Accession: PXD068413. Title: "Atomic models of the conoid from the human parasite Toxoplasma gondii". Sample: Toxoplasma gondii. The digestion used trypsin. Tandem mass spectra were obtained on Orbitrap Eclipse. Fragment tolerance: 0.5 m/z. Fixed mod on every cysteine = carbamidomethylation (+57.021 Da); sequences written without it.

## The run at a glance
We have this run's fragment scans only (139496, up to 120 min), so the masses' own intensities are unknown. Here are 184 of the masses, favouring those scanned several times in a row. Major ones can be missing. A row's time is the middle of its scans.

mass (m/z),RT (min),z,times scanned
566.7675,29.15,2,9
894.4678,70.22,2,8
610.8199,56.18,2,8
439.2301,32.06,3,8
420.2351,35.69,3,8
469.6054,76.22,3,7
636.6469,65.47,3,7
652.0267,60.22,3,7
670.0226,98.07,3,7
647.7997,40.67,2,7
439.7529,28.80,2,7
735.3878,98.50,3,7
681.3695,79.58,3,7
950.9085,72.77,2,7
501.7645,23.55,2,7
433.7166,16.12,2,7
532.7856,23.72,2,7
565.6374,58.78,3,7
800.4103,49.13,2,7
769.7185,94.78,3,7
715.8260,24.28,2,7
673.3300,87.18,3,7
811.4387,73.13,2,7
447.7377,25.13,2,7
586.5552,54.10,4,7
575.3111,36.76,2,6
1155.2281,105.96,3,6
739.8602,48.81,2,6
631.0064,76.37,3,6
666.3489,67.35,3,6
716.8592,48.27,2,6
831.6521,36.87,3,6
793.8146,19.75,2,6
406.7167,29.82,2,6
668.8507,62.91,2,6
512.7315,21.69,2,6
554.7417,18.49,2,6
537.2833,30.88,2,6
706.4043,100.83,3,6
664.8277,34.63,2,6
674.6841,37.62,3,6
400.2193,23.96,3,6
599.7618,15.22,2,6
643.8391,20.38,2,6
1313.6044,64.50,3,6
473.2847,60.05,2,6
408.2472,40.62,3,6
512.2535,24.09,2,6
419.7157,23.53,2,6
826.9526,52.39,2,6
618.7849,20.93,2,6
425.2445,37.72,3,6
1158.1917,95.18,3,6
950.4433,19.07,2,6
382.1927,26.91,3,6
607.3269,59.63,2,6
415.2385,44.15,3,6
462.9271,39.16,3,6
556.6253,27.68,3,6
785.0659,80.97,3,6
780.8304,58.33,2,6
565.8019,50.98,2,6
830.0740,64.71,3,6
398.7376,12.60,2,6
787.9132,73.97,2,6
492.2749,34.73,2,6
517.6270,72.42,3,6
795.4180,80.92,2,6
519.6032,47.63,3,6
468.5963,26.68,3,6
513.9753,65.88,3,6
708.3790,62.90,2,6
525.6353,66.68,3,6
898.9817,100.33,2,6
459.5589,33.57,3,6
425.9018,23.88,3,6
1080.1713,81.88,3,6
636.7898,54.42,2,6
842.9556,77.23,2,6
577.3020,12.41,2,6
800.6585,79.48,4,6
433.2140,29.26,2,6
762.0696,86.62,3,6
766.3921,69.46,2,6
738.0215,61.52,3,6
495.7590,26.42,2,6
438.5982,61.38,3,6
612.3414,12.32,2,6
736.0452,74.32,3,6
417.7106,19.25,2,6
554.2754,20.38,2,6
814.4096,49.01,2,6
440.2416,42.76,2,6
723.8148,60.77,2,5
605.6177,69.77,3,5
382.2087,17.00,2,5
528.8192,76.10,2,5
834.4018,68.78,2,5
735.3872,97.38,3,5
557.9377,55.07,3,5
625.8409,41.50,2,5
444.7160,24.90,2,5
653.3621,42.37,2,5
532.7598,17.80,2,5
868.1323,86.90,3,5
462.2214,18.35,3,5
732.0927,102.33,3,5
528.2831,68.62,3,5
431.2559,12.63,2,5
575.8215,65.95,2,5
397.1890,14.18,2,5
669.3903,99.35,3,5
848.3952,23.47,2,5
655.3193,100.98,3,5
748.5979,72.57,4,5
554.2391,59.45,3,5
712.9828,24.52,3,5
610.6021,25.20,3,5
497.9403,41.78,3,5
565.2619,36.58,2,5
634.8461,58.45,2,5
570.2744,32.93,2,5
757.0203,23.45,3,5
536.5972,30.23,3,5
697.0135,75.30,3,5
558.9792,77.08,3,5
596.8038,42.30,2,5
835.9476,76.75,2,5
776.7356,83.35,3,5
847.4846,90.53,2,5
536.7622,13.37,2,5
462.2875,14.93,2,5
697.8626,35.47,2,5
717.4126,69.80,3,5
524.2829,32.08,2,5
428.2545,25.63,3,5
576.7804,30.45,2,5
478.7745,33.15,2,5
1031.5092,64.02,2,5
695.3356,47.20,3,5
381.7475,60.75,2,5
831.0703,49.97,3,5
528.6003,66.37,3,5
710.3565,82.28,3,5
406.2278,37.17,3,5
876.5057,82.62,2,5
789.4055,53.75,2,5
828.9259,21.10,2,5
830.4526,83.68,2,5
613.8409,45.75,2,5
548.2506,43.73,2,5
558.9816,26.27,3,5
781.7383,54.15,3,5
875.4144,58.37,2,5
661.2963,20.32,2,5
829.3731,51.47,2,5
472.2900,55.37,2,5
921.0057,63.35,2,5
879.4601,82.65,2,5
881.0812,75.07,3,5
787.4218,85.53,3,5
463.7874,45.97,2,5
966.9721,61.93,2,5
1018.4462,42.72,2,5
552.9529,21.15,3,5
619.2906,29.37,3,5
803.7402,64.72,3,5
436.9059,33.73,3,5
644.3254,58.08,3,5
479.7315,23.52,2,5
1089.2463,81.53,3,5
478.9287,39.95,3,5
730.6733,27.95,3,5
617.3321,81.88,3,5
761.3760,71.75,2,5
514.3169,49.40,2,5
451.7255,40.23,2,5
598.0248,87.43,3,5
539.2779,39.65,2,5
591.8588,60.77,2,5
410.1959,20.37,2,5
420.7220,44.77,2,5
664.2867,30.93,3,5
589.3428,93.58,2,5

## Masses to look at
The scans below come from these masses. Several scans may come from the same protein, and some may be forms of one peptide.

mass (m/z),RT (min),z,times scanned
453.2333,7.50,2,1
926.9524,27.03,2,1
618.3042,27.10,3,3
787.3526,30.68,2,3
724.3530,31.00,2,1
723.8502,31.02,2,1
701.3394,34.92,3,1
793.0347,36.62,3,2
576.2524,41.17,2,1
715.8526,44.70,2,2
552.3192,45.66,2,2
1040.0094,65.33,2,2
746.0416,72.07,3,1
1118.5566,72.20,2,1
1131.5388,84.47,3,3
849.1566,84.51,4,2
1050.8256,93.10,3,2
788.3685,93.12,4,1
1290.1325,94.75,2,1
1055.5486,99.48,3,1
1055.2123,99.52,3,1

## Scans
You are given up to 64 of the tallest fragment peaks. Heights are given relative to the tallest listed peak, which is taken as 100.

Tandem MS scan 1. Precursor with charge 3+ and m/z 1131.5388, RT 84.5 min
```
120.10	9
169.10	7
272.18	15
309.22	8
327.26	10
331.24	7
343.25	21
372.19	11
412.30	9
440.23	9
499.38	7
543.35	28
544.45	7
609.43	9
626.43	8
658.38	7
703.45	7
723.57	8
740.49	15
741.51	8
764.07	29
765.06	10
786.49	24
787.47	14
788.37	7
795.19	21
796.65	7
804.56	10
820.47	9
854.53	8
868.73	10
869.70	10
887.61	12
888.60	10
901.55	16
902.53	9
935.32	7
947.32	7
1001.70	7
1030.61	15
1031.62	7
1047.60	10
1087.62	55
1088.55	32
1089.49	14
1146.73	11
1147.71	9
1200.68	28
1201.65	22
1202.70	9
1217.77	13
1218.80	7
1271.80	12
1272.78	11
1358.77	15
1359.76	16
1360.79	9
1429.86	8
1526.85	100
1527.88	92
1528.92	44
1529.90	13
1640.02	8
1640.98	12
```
Best hit: NKQQQLFCVACQTFLPASALGEDQDAEAPR (confident, 99%)
From: Sjogren's syndrome/scleroderma autoantigen 1 (Autoantigen p27) protein (TGME49_212260, S8GEK6)
What each peak is:
  343.25 y3
  543.35 y5
  658.38 y6
  786.49 y7
  901.55 y8
  1030.61 y9
  1087.62 y10
  1200.68 y11
  1271.80 y12
  1358.77 y13
  1429.86 y14
  1526.85 y15
  764.07 y15^2
  820.47 y16^2
  499.38 b4
  740.49 b6
  887.61 b7
  1047.60 b8
  1146.73 b9
  1217.77 b10
  723.57 b6-NH3
  272.18 y2 or y5^2
  609.43 b5-H2O or b10^2
  1640.02 y16 or y29^2
  120.10 imm. F
  741.51 b6 iso1
  787.47 y7 iso1
  902.53 y8 iso1
  1031.62 y9 iso1
  1088.55 y10 iso1
  1147.71 b9 iso1
  1201.65 y11 iso1
  1218.80 b10 iso1
  1272.78 y12 iso1
  1527.88 y15 iso1

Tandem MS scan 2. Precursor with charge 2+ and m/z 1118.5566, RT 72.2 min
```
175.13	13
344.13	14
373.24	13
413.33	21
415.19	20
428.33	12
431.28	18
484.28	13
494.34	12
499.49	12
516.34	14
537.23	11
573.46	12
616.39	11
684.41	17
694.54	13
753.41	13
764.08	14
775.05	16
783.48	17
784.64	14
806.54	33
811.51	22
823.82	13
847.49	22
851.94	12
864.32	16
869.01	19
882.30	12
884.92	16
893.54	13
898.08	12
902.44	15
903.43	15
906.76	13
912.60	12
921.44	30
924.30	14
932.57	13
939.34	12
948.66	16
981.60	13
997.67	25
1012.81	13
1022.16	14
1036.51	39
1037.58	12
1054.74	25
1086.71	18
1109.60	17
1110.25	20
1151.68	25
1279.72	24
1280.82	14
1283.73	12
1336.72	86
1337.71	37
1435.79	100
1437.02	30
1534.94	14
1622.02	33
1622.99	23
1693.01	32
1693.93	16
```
Best hit: IESTLASVVGKDDDTSGSLWR (confident, 99%)
From: Sjogren's syndrome/scleroderma autoantigen 1 (Autoantigen p27) protein (TGME49_212260, S8GEK6)
What each peak is:
  175.13 y1
  806.54 y7
  921.44 y8
  1036.51 y9
  1151.68 y10
  1279.72 y11
  1336.72 y12
  1435.79 y13
  1534.94 y14
  1622.02 y15
  811.51 y15^2
  1693.01 y16
  997.67 y19^2
  431.28 b4
  413.33 b4-H2O
  684.41 b7-H2O
  783.48 b8-H2O
  516.34 a5
  903.43 y17^2 or y8-H2O
  1109.60 precursor-H2O^2
  1037.58 y9 iso1
  1280.82 y11 iso1
  1337.71 y12 iso1
  1622.99 y15 iso1
  1693.93 y16 iso1

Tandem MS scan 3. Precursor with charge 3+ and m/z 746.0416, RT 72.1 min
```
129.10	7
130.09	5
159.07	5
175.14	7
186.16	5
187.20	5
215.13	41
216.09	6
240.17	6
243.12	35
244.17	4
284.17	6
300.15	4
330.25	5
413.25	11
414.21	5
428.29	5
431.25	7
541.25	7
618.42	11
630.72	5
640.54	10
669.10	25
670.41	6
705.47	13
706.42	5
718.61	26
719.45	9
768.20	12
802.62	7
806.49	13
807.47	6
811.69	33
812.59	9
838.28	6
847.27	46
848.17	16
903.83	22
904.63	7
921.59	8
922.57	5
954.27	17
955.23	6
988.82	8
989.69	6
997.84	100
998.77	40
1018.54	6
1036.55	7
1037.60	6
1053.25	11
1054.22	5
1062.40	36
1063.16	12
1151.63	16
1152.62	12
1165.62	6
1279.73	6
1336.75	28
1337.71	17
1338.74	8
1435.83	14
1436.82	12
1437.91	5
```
Same neutral mass as scan 2, at another charge and at about the same time. Recurring here: that scan's y8, y9, y10, y11, y12, y13, y15^2 and y19^2.
Best hit: IESTLASVVGKDDDTSGSLWR (confident, 99%)
From: Sjogren's syndrome/scleroderma autoantigen 1 (Autoantigen p27) protein (TGME49_212260, S8GEK6)
What each peak is:
  175.14 y1
  618.42 y5
  705.47 y6
  806.49 y7
  921.59 y8
  1036.55 y9
  1151.63 y10
  1279.73 y11
  640.54 y11^2
  1336.75 y12
  669.10 y12^2
  1435.83 y13
  718.61 y13^2
  768.20 y14^2
  811.69 y15^2
  847.27 y16^2
  903.83 y17^2
  954.27 y18^2
  997.84 y19^2
  1062.40 y20^2
  243.12 b2
  330.25 b3
  431.25 b4
  1018.54 y9-H2O
  802.62 y15-H2O^2
  988.82 y19-H2O^2
  1053.25 y20-H2O^2
  413.25 b4-H2O
  215.13 a2
  159.07 imm. W
  706.42 y6 iso1
  807.47 y7 iso1
  922.57 y8 iso1
  1037.60 y9 iso1
  1152.62 y10 iso1
  1337.71 y12 iso1
  1436.82 y13 iso1

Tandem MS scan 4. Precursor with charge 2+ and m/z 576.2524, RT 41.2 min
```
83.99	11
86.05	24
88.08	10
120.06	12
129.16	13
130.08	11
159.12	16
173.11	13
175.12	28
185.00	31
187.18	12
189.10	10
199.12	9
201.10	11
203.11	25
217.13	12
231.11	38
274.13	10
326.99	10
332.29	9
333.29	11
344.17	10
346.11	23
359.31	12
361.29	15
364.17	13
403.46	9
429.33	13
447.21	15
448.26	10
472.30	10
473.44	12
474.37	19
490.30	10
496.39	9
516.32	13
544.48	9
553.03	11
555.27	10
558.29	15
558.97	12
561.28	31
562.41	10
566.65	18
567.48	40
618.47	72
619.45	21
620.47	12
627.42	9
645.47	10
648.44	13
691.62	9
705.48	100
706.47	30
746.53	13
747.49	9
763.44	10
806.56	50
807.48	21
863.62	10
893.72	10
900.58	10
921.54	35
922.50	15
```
Relative to scan 2, this peptide measures about 1084.61 Da lighter. Shared peaks include scan 2's y1, y7 and y8.
Best hit: DDDTSGSLWR (confident, 99%)
From: Sjogren's syndrome/scleroderma autoantigen 1 (Autoantigen p27) protein (TGME49_212260, S8GEK6)
What each peak is:
  175.12 y1
  361.29 y2
  474.37 y3
  561.28 y4
  618.47 y5
  705.48 y6
  806.56 y7
  921.54 y8
  231.11 b2
  346.11 b3
  447.21 b4
  516.32 b5-H2O
  88.08 a1
  203.11 a2
  763.44 a8
  567.48 precursor-H2O^2
  86.05 imm. L/I
  159.12 imm. W
  562.41 y4 iso1
  619.45 y5 iso1
  706.47 y6 iso1
  807.48 y7 iso1
  922.50 y8 iso1

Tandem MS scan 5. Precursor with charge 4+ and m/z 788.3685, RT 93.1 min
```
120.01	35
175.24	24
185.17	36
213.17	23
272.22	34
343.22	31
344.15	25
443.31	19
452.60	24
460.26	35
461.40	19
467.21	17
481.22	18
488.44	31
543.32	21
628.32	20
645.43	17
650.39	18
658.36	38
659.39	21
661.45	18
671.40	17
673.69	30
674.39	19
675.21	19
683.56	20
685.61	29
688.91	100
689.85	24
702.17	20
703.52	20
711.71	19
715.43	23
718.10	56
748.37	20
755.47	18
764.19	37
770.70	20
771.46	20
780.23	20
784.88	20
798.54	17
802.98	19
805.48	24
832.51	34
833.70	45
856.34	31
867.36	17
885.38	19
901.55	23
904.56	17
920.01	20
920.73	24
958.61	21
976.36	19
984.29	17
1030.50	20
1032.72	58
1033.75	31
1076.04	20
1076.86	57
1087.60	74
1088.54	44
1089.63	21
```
Against scan 1, the neutral mass is about 242.15 Da lighter. Recurring here: that scan's y3, y5, y6, y8, y9, y10 and y15^2. Shifted by that mass: that scan's b7 to 645.43 (b5 here), b8 to 805.48 (b6 here), b9 to 904.56 (b7 here).
Best hit: QQQLFCVACQTFLPASALGEDQDAEAPR (confident, 99%)
From: Sjogren's syndrome/scleroderma autoantigen 1 (Autoantigen p27) protein (TGME49_212260, S8GEK6)
What each peak is:
  175.24 y1
  272.22 y2
  343.22 y3
  543.32 y5
  658.36 y6
  901.55 y8
  1030.50 y9
  1087.60 y10
  715.43 y14^2
  764.19 y15^2
  645.43 b5
  805.48 b6
  904.56 b7
  976.36 b17^2
  1032.72 b18^2
  120.01 imm. F
  659.39 y6 iso1

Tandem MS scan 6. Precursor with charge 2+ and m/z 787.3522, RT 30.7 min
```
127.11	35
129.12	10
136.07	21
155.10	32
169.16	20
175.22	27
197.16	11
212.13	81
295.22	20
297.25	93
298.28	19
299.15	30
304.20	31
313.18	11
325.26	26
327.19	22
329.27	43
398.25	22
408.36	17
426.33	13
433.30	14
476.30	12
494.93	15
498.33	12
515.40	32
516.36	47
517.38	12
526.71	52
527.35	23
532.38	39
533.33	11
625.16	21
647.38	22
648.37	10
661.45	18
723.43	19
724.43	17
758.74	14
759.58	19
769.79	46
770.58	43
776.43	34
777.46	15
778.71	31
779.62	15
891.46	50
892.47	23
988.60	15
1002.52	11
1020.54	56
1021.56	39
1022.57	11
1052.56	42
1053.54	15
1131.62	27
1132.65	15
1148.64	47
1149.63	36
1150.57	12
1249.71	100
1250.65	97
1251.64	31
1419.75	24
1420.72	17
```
Best hit: GPGLTQEDEDVEER (confident, 99%)
From: Sjogren's syndrome/scleroderma autoantigen 1 (Autoantigen p27) protein (TGME49_212260, S8GEK6)
What each peak is:
  175.22 y1
  304.20 y2
  433.30 y3
  532.38 y4
  647.38 y5
  776.43 y6
  891.46 y7
  1020.54 y8
  1148.64 y9
  1249.71 y10
  1419.75 y12
  155.10 b2
  212.13 b3
  325.26 b4
  426.33 b5
  1002.52 y8-H2O
  1131.62 y9-NH3
  408.36 b5-H2O
  127.11 a2
  297.25 a4
  398.25 a5
  778.71 precursor-H2O^2
  533.33 y4 iso1
  648.37 y5 iso1
  777.46 y6 iso1
  892.47 y7 iso1
  1021.56 y8 iso1
  1132.65 y9-NH3 iso1
  1149.63 y9 iso1
  1250.65 y10 iso1
  1420.72 y12 iso1

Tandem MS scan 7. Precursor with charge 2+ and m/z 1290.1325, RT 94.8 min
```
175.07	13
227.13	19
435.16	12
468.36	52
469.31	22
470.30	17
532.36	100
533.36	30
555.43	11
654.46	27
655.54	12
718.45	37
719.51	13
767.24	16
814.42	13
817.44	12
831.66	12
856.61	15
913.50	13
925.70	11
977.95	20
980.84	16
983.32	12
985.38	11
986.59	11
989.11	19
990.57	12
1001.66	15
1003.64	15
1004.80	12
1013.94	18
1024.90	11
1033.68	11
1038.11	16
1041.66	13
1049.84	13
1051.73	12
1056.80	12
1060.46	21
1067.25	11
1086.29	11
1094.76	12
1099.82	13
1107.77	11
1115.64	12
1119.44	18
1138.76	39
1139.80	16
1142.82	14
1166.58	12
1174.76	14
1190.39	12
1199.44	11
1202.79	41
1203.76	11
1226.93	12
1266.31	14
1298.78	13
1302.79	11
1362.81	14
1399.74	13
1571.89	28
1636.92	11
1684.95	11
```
Best hit: LLLGWTM(+15.99)LGDTCPQCVSVPLM(+15.99)R (confident, 99%)
From: Sjogren's syndrome/scleroderma autoantigen 1 (Autoantigen p27) protein (TGME49_212260, S8GEK6)
What each peak is:
  175.07 y1
  435.16 y3
  532.36 y4
  718.45 y6
  817.44 y7
  1202.79 y10
  1362.81 y11
  227.13 b2
  831.66 b7
  1001.66 b9
  555.43 a5
  533.36 y4 iso1
  719.51 y6 iso1
  1203.76 y10 iso1

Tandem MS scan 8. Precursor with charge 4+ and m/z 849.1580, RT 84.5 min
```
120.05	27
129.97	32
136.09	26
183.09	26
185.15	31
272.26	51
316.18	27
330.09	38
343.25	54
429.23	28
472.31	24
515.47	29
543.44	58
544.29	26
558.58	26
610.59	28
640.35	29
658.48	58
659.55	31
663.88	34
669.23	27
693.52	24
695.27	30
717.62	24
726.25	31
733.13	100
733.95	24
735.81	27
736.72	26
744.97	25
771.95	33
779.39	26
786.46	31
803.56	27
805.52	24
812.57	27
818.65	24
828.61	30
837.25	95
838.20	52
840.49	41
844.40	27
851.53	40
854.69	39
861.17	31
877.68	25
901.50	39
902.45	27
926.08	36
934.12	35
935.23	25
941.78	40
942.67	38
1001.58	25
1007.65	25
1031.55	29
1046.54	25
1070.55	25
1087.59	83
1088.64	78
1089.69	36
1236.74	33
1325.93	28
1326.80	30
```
Best hit: NKQQQLFCVACQTFLPASALGEDQDAEAPR isolated at M+1 (probable, 90%)
From: Sjogren's syndrome/scleroderma autoantigen 1 (Autoantigen p27) protein (TGME49_212260, S8GEK6)
What each peak is:
  272.26 y2
  343.25 y3
  472.31 y4
  543.44 y5
  658.48 y6
  786.46 y7
  901.50 y8
  1087.59 y10
  877.68 b14^2
  934.12 b15^2
  640.35 y6-H2O
  1070.55 y10-NH3
  120.05 imm. F
  544.29 y5 iso1
  659.55 y6 iso1
  902.45 y8 iso1

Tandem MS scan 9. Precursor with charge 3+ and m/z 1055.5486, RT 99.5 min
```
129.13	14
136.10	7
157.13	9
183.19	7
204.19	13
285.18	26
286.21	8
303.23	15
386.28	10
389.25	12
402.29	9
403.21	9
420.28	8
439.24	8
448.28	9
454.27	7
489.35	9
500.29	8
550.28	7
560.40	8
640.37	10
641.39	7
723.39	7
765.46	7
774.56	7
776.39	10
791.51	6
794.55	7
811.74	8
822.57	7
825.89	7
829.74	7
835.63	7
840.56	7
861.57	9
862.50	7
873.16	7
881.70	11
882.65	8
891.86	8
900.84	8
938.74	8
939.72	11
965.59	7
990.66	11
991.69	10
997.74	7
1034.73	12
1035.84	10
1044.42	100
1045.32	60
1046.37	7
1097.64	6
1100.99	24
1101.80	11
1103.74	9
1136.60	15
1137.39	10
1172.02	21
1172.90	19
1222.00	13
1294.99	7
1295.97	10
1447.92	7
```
Best hit: GVQYQM(+15.99)VAAIPLDQADSEKIESTLASVVGK isolated at M+1 (likely, 75%); else GVQYQM(+15.99)VAAIPLDQ(+0.98)ADSEKIESTLASVVGK (unlikely, 25%)
A deamidated peptide is hard to tell from a heavier isotope of the unmodified one.
From: Sjogren's syndrome/scleroderma autoantigen 1 (Autoantigen p27) protein (TGME49_212260, S8GEK6)
What each peak is (top candidate):
  204.19 y2
  303.23 y3
  402.29 y4
  489.35 y5
  560.40 y6
  774.56 y8
  861.57 y9
  990.66 y10
  1103.74 y11
  1447.92 y14
  881.70 y17^2
  1044.42 y20^2
  1100.99 y21^2
  1136.60 y22^2
  1172.02 y23^2
  1294.99 y25^2
  157.13 b2
  285.18 b3
  448.28 b4
  723.39 b6
  822.57 b7
  420.28 a4
  129.13 a2 or y1-H2O
  136.10 imm. Y

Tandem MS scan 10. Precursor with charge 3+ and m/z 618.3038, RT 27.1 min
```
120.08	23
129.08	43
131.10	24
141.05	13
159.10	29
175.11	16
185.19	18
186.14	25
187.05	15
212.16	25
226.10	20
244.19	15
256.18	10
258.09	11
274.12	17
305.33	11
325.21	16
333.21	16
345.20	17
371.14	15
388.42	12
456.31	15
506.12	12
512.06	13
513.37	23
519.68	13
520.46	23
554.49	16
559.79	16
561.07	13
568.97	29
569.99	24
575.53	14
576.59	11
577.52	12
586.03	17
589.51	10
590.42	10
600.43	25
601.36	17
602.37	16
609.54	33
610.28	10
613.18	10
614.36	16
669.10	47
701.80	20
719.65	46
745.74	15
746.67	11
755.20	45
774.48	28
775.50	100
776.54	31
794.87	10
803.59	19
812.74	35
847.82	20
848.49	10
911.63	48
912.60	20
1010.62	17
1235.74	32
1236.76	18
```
Best hit: ASADATTPQVHCTPIAGR (confident, 99%)
From: Sjogren's syndrome/scleroderma autoantigen 1 (Autoantigen p27) protein (TGME49_212260, S8GEK6)
What each peak is:
  175.11 y1
  513.37 y5
  614.36 y6
  774.48 y7
  911.63 y8
  456.31 y8^2
  1010.62 y9
  506.12 y9^2
  1235.74 y11
  669.10 y12^2
  755.20 y14^2
  812.74 y15^2
  159.10 b2
  345.20 b4
  609.54 y11-H2O^2
  141.05 b2-H2O
  212.16 b3-H2O
  600.43 b7-H2O
  131.10 a2
  719.65 y13^2 or b14^2
  912.60 y8 iso1
  1236.76 y11 iso1

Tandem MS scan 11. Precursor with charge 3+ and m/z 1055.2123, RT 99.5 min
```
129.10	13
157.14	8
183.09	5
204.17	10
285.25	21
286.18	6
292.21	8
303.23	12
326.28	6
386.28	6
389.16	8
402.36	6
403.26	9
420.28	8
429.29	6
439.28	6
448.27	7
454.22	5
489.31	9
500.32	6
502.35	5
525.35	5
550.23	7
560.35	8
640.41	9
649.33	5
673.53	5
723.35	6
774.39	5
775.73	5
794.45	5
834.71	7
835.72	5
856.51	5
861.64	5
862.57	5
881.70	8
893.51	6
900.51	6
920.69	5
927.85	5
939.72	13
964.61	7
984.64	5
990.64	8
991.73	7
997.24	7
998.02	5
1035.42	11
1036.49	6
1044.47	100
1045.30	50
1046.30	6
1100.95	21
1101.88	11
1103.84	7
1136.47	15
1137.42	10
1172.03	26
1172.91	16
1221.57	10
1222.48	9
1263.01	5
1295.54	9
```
Best hit: GVQYQM(+15.99)VAAIPLDQADSEKIESTLASVVGK (confident, 99%)
From: Sjogren's syndrome/scleroderma autoantigen 1 (Autoantigen p27) protein (TGME49_212260, S8GEK6)
What each peak is:
  204.17 y2
  303.23 y3
  402.36 y4
  489.31 y5
  560.35 y6
  673.53 y7
  774.39 y8
  861.64 y9
  990.64 y10
  881.70 y17^2
  1044.47 y20^2
  1100.95 y21^2
  1136.47 y22^2
  1172.03 y23^2
  1221.57 y24^2
  157.14 b2
  448.27 b4
  723.35 b6
  964.61 b9
  420.28 a4
  794.45 a7
  129.10 a2 or y1-H2O
  285.25 b3 or y3-H2O

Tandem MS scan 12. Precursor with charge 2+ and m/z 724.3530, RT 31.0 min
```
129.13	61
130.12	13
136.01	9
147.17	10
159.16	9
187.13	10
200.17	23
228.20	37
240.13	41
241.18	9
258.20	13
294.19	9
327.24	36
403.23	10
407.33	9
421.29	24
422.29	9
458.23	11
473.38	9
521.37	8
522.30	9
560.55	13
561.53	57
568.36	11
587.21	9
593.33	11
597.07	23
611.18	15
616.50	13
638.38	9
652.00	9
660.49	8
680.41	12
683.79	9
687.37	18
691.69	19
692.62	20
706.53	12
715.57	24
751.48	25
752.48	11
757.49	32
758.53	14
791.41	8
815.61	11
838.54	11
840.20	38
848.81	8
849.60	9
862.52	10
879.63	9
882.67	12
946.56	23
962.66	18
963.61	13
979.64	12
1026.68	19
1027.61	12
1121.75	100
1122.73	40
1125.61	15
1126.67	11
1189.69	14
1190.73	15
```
Best hit: EKYFQASADLM(+15.99)K isolated at M+1 (probable, 95%)
From: Sjogren's syndrome/scleroderma autoantigen 1 (Autoantigen p27) protein (TGME49_212260, S8GEK6)
What each peak is:
  147.17 y1
  294.19 y2
  407.33 y3
  522.30 y4
  593.33 y5
  680.41 y6
  751.48 y7
  879.63 y8
  1026.68 y9
  1189.69 y10
  258.20 b2
  421.29 b3
  568.36 b4
  129.13 y1-H2O
  862.52 y8-NH3
  240.13 b2-H2O
  403.23 b3-H2O
  136.01 imm. Y
  422.29 b3 iso1
  752.48 y7 iso1
  1027.61 y9 iso1

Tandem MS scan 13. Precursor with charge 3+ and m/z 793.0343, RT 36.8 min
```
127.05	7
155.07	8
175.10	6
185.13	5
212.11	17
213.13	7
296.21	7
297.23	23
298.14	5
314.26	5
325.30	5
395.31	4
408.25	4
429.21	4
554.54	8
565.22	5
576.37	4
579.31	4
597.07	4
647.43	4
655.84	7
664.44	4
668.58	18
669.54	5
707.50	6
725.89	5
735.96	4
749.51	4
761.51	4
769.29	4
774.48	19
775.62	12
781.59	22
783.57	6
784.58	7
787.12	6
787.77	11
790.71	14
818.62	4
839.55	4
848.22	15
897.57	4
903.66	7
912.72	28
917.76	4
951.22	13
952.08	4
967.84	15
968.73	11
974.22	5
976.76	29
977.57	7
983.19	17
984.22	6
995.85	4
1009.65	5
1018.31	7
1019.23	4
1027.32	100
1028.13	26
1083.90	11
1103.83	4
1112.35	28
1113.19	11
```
Relative to scan 6, this peptide measures about 803.39 Da heavier. The peaks in common include that scan's b2, b3, b4 and y1.
Best hit: GPGLTQEDEDVEERDKEQFR (confident, 99%)
From: Sjogren's syndrome/scleroderma autoantigen 1 (Autoantigen p27) protein (TGME49_212260, S8GEK6)
What each peak is:
  175.10 y1
  579.31 y4
  707.50 y5
  668.58 y10^2
  725.89 y11^2
  790.71 y12^2
  848.22 y13^2
  912.72 y14^2
  976.76 y15^2
  1027.32 y16^2
  1083.90 y17^2
  1112.35 y18^2
  774.48 y19^3
  155.07 b2
  212.11 b3
  325.30 b4
  408.25 b5-H2O
  127.05 a2
  297.23 a4
  554.54 y8^2 or b6

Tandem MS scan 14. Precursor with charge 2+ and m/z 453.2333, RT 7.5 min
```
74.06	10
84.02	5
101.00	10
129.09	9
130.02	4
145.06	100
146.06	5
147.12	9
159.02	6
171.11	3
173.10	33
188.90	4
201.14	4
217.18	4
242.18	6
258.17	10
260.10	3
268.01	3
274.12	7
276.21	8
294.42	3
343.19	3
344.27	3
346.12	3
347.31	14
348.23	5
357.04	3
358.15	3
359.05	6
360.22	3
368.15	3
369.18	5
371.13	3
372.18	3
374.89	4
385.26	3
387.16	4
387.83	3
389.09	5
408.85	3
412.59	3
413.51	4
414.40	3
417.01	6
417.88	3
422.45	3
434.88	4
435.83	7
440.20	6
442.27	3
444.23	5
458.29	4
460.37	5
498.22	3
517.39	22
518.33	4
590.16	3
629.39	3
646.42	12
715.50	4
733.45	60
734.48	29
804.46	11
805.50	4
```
Best hit: TASEGLAEK (confident, 99%)
From: Sjogren's syndrome/scleroderma autoantigen 1 (Autoantigen p27) protein (TGME49_212260, S8GEK6)
What each peak is:
  147.12 y1
  276.21 y2
  347.31 y3
  460.37 y4
  517.39 y5
  646.42 y6
  733.45 y7
  804.46 y8
  173.10 b2
  260.10 b3
  129.09 y1-H2O
  258.17 y2-H2O
  442.27 y4-H2O
  629.39 y6-NH3
  715.50 y7-H2O
  242.18 b3-H2O
  371.13 b4-H2O
  74.06 a1
  145.06 a2
  518.33 y5 iso1
  734.48 y7 iso1
  805.50 y8 iso1

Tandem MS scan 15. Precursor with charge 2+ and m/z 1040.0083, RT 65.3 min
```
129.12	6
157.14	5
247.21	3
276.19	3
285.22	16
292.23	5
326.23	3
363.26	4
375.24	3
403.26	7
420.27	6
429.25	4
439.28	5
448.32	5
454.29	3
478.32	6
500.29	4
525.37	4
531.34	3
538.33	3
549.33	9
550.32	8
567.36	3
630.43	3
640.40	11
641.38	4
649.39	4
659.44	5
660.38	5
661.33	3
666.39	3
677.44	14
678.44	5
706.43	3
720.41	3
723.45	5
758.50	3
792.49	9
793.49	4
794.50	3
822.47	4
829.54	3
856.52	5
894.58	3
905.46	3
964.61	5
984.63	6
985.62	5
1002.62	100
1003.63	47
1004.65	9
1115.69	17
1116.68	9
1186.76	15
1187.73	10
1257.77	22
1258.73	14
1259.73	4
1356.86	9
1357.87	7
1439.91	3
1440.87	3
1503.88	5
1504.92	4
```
Relative to scan 11, the neutral mass is about 1084.61 Da lighter. Recurring here: that scan's b2, b4, b6 and b9.
Best hit: GVQYQM(+15.99)VAAIPLDQADSEK (confident, 99%)
From: Sjogren's syndrome/scleroderma autoantigen 1 (Autoantigen p27) protein (TGME49_212260, S8GEK6)
What each peak is:
  276.19 y2
  363.26 y3
  478.32 y4
  549.33 y5
  677.44 y6
  792.49 y7
  905.46 y8
  1002.62 y9
  1115.69 y10
  1186.76 y11
  1257.77 y12
  1356.86 y13
  1503.88 y14
  157.14 b2
  285.22 b3
  448.32 b4
  723.45 b6
  822.47 b7
  964.61 b9
  531.34 y5-H2O
  659.44 y6-H2O
  660.38 y6-NH3
  984.63 y9-H2O
  706.43 b6-NH3
  420.27 a4
  678.44 y6 iso1
  793.49 y7 iso1
  1003.63 y9 iso1
  1116.68 y10 iso1
  1187.73 y11 iso1
  1258.73 y12 iso1
  1357.87 y13 iso1
  1504.92 y14 iso1

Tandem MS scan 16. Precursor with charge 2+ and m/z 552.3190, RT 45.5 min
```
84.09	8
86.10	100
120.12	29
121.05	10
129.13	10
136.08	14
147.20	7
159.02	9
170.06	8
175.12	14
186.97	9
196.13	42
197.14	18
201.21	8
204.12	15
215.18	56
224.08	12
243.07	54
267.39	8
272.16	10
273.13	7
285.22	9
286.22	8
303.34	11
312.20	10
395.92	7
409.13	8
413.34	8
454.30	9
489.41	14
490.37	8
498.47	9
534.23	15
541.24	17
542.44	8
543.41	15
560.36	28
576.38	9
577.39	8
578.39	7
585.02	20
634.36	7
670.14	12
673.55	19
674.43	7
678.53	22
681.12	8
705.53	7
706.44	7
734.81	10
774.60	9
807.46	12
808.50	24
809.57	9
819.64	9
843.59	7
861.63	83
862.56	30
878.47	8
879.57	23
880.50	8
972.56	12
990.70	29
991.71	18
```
Relative to scan 2, the neutral mass is about 1132.48 Da lighter. Shifted by that mass: that scan's y11 to 147.20 (y1 here), y12 to 204.12 (y2 here), y13 to 303.34 (y3 here), y15 to 489.41 (y5 here), y16 to 560.36 (y6 here).
Best hit: IESTLASVVGK (confident, 99%)
From: Sjogren's syndrome/scleroderma autoantigen 1 (Autoantigen p27) protein (TGME49_212260, S8GEK6)
What each peak is:
  147.20 y1
  204.12 y2
  303.34 y3
  489.41 y5
  560.36 y6
  673.55 y7
  774.60 y8
  861.63 y9
  990.70 y10
  243.07 b2
  129.13 y1-H2O
  285.22 y3-H2O
  843.59 y9-H2O
  312.20 b3-H2O
  413.34 b4-H2O
  215.18 a2
  862.56 y9 iso1
  991.71 y10 iso1

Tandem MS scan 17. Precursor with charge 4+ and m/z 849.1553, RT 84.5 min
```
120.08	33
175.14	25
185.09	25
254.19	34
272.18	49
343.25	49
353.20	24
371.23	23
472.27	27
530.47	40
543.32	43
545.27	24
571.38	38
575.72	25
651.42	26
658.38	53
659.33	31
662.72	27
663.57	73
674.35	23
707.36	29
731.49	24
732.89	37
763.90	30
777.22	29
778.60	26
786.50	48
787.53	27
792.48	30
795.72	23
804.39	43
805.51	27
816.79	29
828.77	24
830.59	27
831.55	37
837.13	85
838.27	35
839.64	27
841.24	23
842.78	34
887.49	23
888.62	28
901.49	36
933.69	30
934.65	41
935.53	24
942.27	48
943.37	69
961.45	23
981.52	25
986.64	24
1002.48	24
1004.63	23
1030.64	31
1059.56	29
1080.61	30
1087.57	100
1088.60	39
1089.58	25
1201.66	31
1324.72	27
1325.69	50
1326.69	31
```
Best hit: NKQQQLFCVACQTFLPASALGEDQDAEAPR isolated at M+1 (probable, 90%)
From: Sjogren's syndrome/scleroderma autoantigen 1 (Autoantigen p27) protein (TGME49_212260, S8GEK6)
What each peak is:
  175.14 y1
  272.18 y2
  343.25 y3
  472.27 y4
  543.32 y5
  658.38 y6
  786.50 y7
  901.49 y8
  1030.64 y9
  1087.57 y10
  763.90 y15^2
  371.23 b3
  887.49 b7
  254.19 y2-H2O
  353.20 b3-H2O
  120.08 imm. F
  787.53 y7 iso1

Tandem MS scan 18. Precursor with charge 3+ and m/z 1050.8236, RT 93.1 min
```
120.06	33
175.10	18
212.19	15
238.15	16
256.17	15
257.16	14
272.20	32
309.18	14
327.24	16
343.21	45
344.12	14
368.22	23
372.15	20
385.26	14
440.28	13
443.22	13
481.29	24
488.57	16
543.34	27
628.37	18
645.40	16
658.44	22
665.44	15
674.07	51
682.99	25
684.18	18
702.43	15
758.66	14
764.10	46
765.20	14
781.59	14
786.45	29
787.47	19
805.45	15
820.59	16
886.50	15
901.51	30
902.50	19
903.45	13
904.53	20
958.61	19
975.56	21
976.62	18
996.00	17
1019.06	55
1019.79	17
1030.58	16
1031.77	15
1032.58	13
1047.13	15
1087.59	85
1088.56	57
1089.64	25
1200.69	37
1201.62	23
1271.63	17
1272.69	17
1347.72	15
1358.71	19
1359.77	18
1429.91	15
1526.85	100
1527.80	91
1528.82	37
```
The same neutral mass as scan 5, at another charge and at about the same time. Recurring here: scan 5's y2, y3, y5, y6, y8, y9, y10 and y15^2.
Best hit: QQQLFCVACQTFLPASALGEDQDAEAPR (confident, 99%)
From: Sjogren's syndrome/scleroderma autoantigen 1 (Autoantigen p27) protein (TGME49_212260, S8GEK6)
What each peak is:
  175.10 y1
  272.20 y2
  343.21 y3
  543.34 y5
  658.44 y6
  786.45 y7
  901.51 y8
  1030.58 y9
  1087.59 y10
  1200.69 y11
  1271.63 y12
  1358.71 y13
  1526.85 y15
  764.10 y15^2
  820.59 y16^2
  385.26 b3
  645.40 b5
  805.45 b6
  904.53 b7
  975.56 b8
  368.22 b3-NH3
  481.29 b4-NH3
  628.37 b5-NH3
  886.50 b7-H2O
  958.61 b8-NH3
  1347.72 b11-NH3
  120.06 imm. F
  902.50 y8 iso1
  1201.62 y11 iso1
  1359.77 y13 iso1
  1527.80 y15 iso1

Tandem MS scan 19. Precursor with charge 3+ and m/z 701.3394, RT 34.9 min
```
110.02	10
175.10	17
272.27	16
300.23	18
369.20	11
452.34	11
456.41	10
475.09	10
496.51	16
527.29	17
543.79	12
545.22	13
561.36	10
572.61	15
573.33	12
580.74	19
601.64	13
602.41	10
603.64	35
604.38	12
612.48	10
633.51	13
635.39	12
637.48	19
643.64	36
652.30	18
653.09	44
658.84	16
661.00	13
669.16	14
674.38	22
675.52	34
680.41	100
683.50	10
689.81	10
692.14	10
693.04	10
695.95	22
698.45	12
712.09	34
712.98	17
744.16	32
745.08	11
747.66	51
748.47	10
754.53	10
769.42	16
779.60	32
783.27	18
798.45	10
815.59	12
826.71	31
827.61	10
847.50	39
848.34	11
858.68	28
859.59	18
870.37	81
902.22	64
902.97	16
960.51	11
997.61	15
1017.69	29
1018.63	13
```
Best hit: (+42.01)-SGLSSAAHGGM(+15.99)AASSLAEQRR (probable, 90%)
From: Sjogren's syndrome/scleroderma autoantigen 1 (Autoantigen p27) protein (TGME49_212260, S8GEK6)
What each peak is:
  175.10 y1
  1017.69 y9
  675.52 y13^2
  744.16 y14^2
  496.51 y14^3
  779.60 y15^2
  858.68 y17^2
  902.22 y18^2
  300.23 b3
  643.64 b20^3
  754.53 y6-H2O
  369.20 b4-H2O
  527.29 b6-H2O
  272.27 a3
  545.22 b6 or y10^2
  110.02 imm. H
  1018.63 y9 iso1

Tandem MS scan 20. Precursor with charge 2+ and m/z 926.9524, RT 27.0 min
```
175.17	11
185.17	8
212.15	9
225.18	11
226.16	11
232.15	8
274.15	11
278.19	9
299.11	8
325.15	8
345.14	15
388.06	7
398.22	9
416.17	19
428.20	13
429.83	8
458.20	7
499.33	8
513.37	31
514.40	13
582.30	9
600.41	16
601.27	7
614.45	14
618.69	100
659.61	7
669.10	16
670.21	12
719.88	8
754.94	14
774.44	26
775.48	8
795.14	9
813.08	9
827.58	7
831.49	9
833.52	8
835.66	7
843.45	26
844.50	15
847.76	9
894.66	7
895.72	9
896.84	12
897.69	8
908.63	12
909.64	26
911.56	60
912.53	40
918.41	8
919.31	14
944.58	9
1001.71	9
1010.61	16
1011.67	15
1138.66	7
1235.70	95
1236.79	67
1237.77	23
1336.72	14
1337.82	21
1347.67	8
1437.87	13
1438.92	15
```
The same neutral mass as scan 10, at another charge and at about the same time. The peaks in common include that scan's y5, y6, y7, y8, y9, y11, y12^2 and y14^2.
Best hit: ASADATTPQVHCTPIAGR (confident, 99%)
From: Sjogren's syndrome/scleroderma autoantigen 1 (Autoantigen p27) protein (TGME49_212260, S8GEK6)
What each peak is:
  175.17 y1
  232.15 y2
  513.37 y5
  614.45 y6
  774.44 y7
  911.56 y8
  1010.61 y9
  1138.66 y10
  1235.70 y11
  618.69 y11^2
  1336.72 y12
  669.10 y12^2
  1437.87 y13
  754.94 y14^2
  345.14 b4
  843.45 b9
  212.15 b3-H2O
  398.22 b5-H2O
  499.33 b6-H2O
  600.41 b7-H2O
  416.17 b5 or y4
  514.40 y5 iso1
  775.48 y7 iso1
  844.50 b9 iso1
  912.53 y8 iso1
  1236.79 y11 iso1

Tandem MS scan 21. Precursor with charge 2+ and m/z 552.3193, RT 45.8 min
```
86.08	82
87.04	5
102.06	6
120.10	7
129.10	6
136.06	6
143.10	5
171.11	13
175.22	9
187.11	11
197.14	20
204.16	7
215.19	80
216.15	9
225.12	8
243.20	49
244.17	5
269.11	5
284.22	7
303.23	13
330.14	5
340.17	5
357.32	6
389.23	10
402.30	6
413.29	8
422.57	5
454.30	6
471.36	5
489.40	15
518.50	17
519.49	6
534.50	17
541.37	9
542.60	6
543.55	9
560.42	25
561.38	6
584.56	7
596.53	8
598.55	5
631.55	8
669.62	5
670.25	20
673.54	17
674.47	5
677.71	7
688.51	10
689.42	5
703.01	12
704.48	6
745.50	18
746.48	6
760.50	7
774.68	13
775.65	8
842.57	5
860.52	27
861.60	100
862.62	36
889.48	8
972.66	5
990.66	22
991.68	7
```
Same precursor as scan 16 and at about the same time. Recurring here: scan 16's y2, y3, y5, y6, y7, y8, y9 and y10.
Best hit: IESTLASVVGK (confident, 99%)
From: Sjogren's syndrome/scleroderma autoantigen 1 (Autoantigen p27) protein (TGME49_212260, S8GEK6)
What each peak is:
  204.16 y2
  303.23 y3
  402.30 y4
  489.40 y5
  560.42 y6
  673.54 y7
  774.68 y8
  861.60 y9
  990.66 y10
  243.20 b2
  330.14 b3
  129.10 y1-H2O
  187.11 y2-NH3
  471.36 y5-H2O
  972.66 y10-H2O
  225.12 b2-H2O
  413.29 b4-H2O
  215.19 a2
  543.55 precursor-H2O^2
  561.38 y6 iso1
  775.65 y8 iso1
  862.62 y9 iso1
  991.68 y10 iso1

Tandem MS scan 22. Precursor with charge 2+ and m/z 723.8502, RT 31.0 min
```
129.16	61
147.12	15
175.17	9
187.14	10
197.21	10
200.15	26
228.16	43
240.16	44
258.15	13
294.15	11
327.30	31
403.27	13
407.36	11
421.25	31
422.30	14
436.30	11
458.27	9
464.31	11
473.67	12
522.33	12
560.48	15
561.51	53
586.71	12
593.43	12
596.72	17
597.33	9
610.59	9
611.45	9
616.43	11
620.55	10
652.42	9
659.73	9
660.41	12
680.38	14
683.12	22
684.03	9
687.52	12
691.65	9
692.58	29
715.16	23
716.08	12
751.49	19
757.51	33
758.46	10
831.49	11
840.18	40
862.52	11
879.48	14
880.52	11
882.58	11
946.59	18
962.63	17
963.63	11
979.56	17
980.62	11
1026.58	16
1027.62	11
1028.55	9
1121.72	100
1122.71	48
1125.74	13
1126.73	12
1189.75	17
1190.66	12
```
Best hit: EKYFQASADLM(+15.99)K (confident, 99%)
From: Sjogren's syndrome/scleroderma autoantigen 1 (Autoantigen p27) protein (TGME49_212260, S8GEK6)
What each peak is:
  147.12 y1
  294.15 y2
  407.36 y3
  522.33 y4
  593.43 y5
  680.38 y6
  751.49 y7
  879.48 y8
  1026.58 y9
  1189.75 y10
  258.15 b2
  421.25 b3
  129.16 y1-H2O
  240.16 b2-H2O
  403.27 b3-H2O
  715.16 precursor-H2O^2
  1027.62 y9 iso1
  1190.66 y10 iso1

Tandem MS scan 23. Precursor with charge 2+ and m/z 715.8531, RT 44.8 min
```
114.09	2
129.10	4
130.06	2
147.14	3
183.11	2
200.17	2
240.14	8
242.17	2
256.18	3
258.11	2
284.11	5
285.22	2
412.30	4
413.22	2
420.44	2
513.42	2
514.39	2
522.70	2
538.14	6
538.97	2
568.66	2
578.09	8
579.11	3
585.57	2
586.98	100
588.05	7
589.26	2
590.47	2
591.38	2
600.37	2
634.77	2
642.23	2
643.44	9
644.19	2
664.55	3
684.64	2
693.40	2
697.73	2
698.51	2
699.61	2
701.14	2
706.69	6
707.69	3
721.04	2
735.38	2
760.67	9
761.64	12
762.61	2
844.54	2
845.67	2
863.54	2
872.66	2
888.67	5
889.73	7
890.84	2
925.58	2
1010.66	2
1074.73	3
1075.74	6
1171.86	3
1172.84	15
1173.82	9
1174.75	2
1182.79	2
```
Against scan 22, this peptide measures about 15.99 Da lighter. The peaks in common include that scan's y1. Moved by the same mass: that scan's y6 to 664.55, y9 to 1010.66.
Best hit: EKYFQASADLMK (probable, 95%)
From: Sjogren's syndrome/scleroderma autoantigen 1 (Autoantigen p27) protein (TGME49_212260, S8GEK6)
What each peak is:
  147.14 y1
  664.55 y6
  1010.66 y9
  586.98 y10^2
  925.58 b8

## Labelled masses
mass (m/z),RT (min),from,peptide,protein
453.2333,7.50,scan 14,TASEGLAEK,Sjogren's syndrome/scleroderma autoantigen 1 (Autoantigen p27) protein (S8GEK6)
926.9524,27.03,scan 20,ASADATTPQVHCTPIAGR,Sjogren's syndrome/scleroderma autoantigen 1 (Autoantigen p27) protein (S8GEK6)
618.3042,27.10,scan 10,ASADATTPQVHCTPIAGR,Sjogren's syndrome/scleroderma autoantigen 1 (Autoantigen p27) protein (S8GEK6)
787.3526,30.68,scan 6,GPGLTQEDEDVEER,Sjogren's syndrome/scleroderma autoantigen 1 (Autoantigen p27) protein (S8GEK6)
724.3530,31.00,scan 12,EKYFQASADLM(+15.99)K isolated at M+1,Sjogren's syndrome/scleroderma autoantigen 1 (Autoantigen p27) protein (S8GEK6)
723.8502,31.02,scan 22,EKYFQASADLM(+15.99)K,Sjogren's syndrome/scleroderma autoantigen 1 (Autoantigen p27) protein (S8GEK6)
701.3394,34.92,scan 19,(+42.01)-SGLSSAAHGGM(+15.99)AASSLAEQRR,Sjogren's syndrome/scleroderma autoantigen 1 (Autoantigen p27) protein (S8GEK6)
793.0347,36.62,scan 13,GPGLTQEDEDVEERDKEQFR,Sjogren's syndrome/scleroderma autoantigen 1 (Autoantigen p27) protein (S8GEK6)
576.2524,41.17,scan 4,DDDTSGSLWR,Sjogren's syndrome/scleroderma autoantigen 1 (Autoantigen p27) protein (S8GEK6)
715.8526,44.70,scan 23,EKYFQASADLMK,Sjogren's syndrome/scleroderma autoantigen 1 (Autoantigen p27) protein (S8GEK6)
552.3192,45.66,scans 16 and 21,IESTLASVVGK,Sjogren's syndrome/scleroderma autoantigen 1 (Autoantigen p27) protein (S8GEK6)
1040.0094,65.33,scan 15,GVQYQM(+15.99)VAAIPLDQADSEK,Sjogren's syndrome/scleroderma autoantigen 1 (Autoantigen p27) protein (S8GEK6)
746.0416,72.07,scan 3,IESTLASVVGKDDDTSGSLWR,Sjogren's syndrome/scleroderma autoantigen 1 (Autoantigen p27) protein (S8GEK6)
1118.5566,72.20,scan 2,IESTLASVVGKDDDTSGSLWR,Sjogren's syndrome/scleroderma autoantigen 1 (Autoantigen p27) protein (S8GEK6)
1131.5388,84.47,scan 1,NKQQQLFCVACQTFLPASALGEDQDAEAPR,Sjogren's syndrome/scleroderma autoantigen 1 (Autoantigen p27) protein (S8GEK6)
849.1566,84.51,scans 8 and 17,NKQQQLFCVACQTFLPASALGEDQDAEAPR isolated at M+1,Sjogren's syndrome/scleroderma autoantigen 1 (Autoantigen p27) protein (S8GEK6)
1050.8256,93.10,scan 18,QQQLFCVACQTFLPASALGEDQDAEAPR,Sjogren's syndrome/scleroderma autoantigen 1 (Autoantigen p27) protein (S8GEK6)
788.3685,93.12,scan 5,QQQLFCVACQTFLPASALGEDQDAEAPR,Sjogren's syndrome/scleroderma autoantigen 1 (Autoantigen p27) protein (S8GEK6)
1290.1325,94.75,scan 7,LLLGWTM(+15.99)LGDTCPQCVSVPLM(+15.99)R,Sjogren's syndrome/scleroderma autoantigen 1 (Autoantigen p27) protein (S8GEK6)
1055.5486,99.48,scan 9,GVQYQM(+15.99)VAAIPLDQADSEKIESTLASVVGK isolated at M+1 (uncertain),Sjogren's syndrome/scleroderma autoantigen 1 (Autoantigen p27) protein (S8GEK6)
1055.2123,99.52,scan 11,GVQYQM(+15.99)VAAIPLDQADSEKIESTLASVVGK,Sjogren's syndrome/scleroderma autoantigen 1 (Autoantigen p27) protein (S8GEK6)

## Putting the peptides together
- Scans 1, 2, 3, 4, 5, 6, 7, 8, 9, 10, 11, 12, 13, 14, 15, 16, 17, 18, 19, 20, 21, 22 and 23: 14 peptides of Sjogren's syndrome/scleroderma autoantigen 1 (Autoantigen p27) protein (TGME49_212260, S8GEK6). These scans cover residues 2-22, 32-92, 126-183, 195-214 and 219-230 of its 351 residues.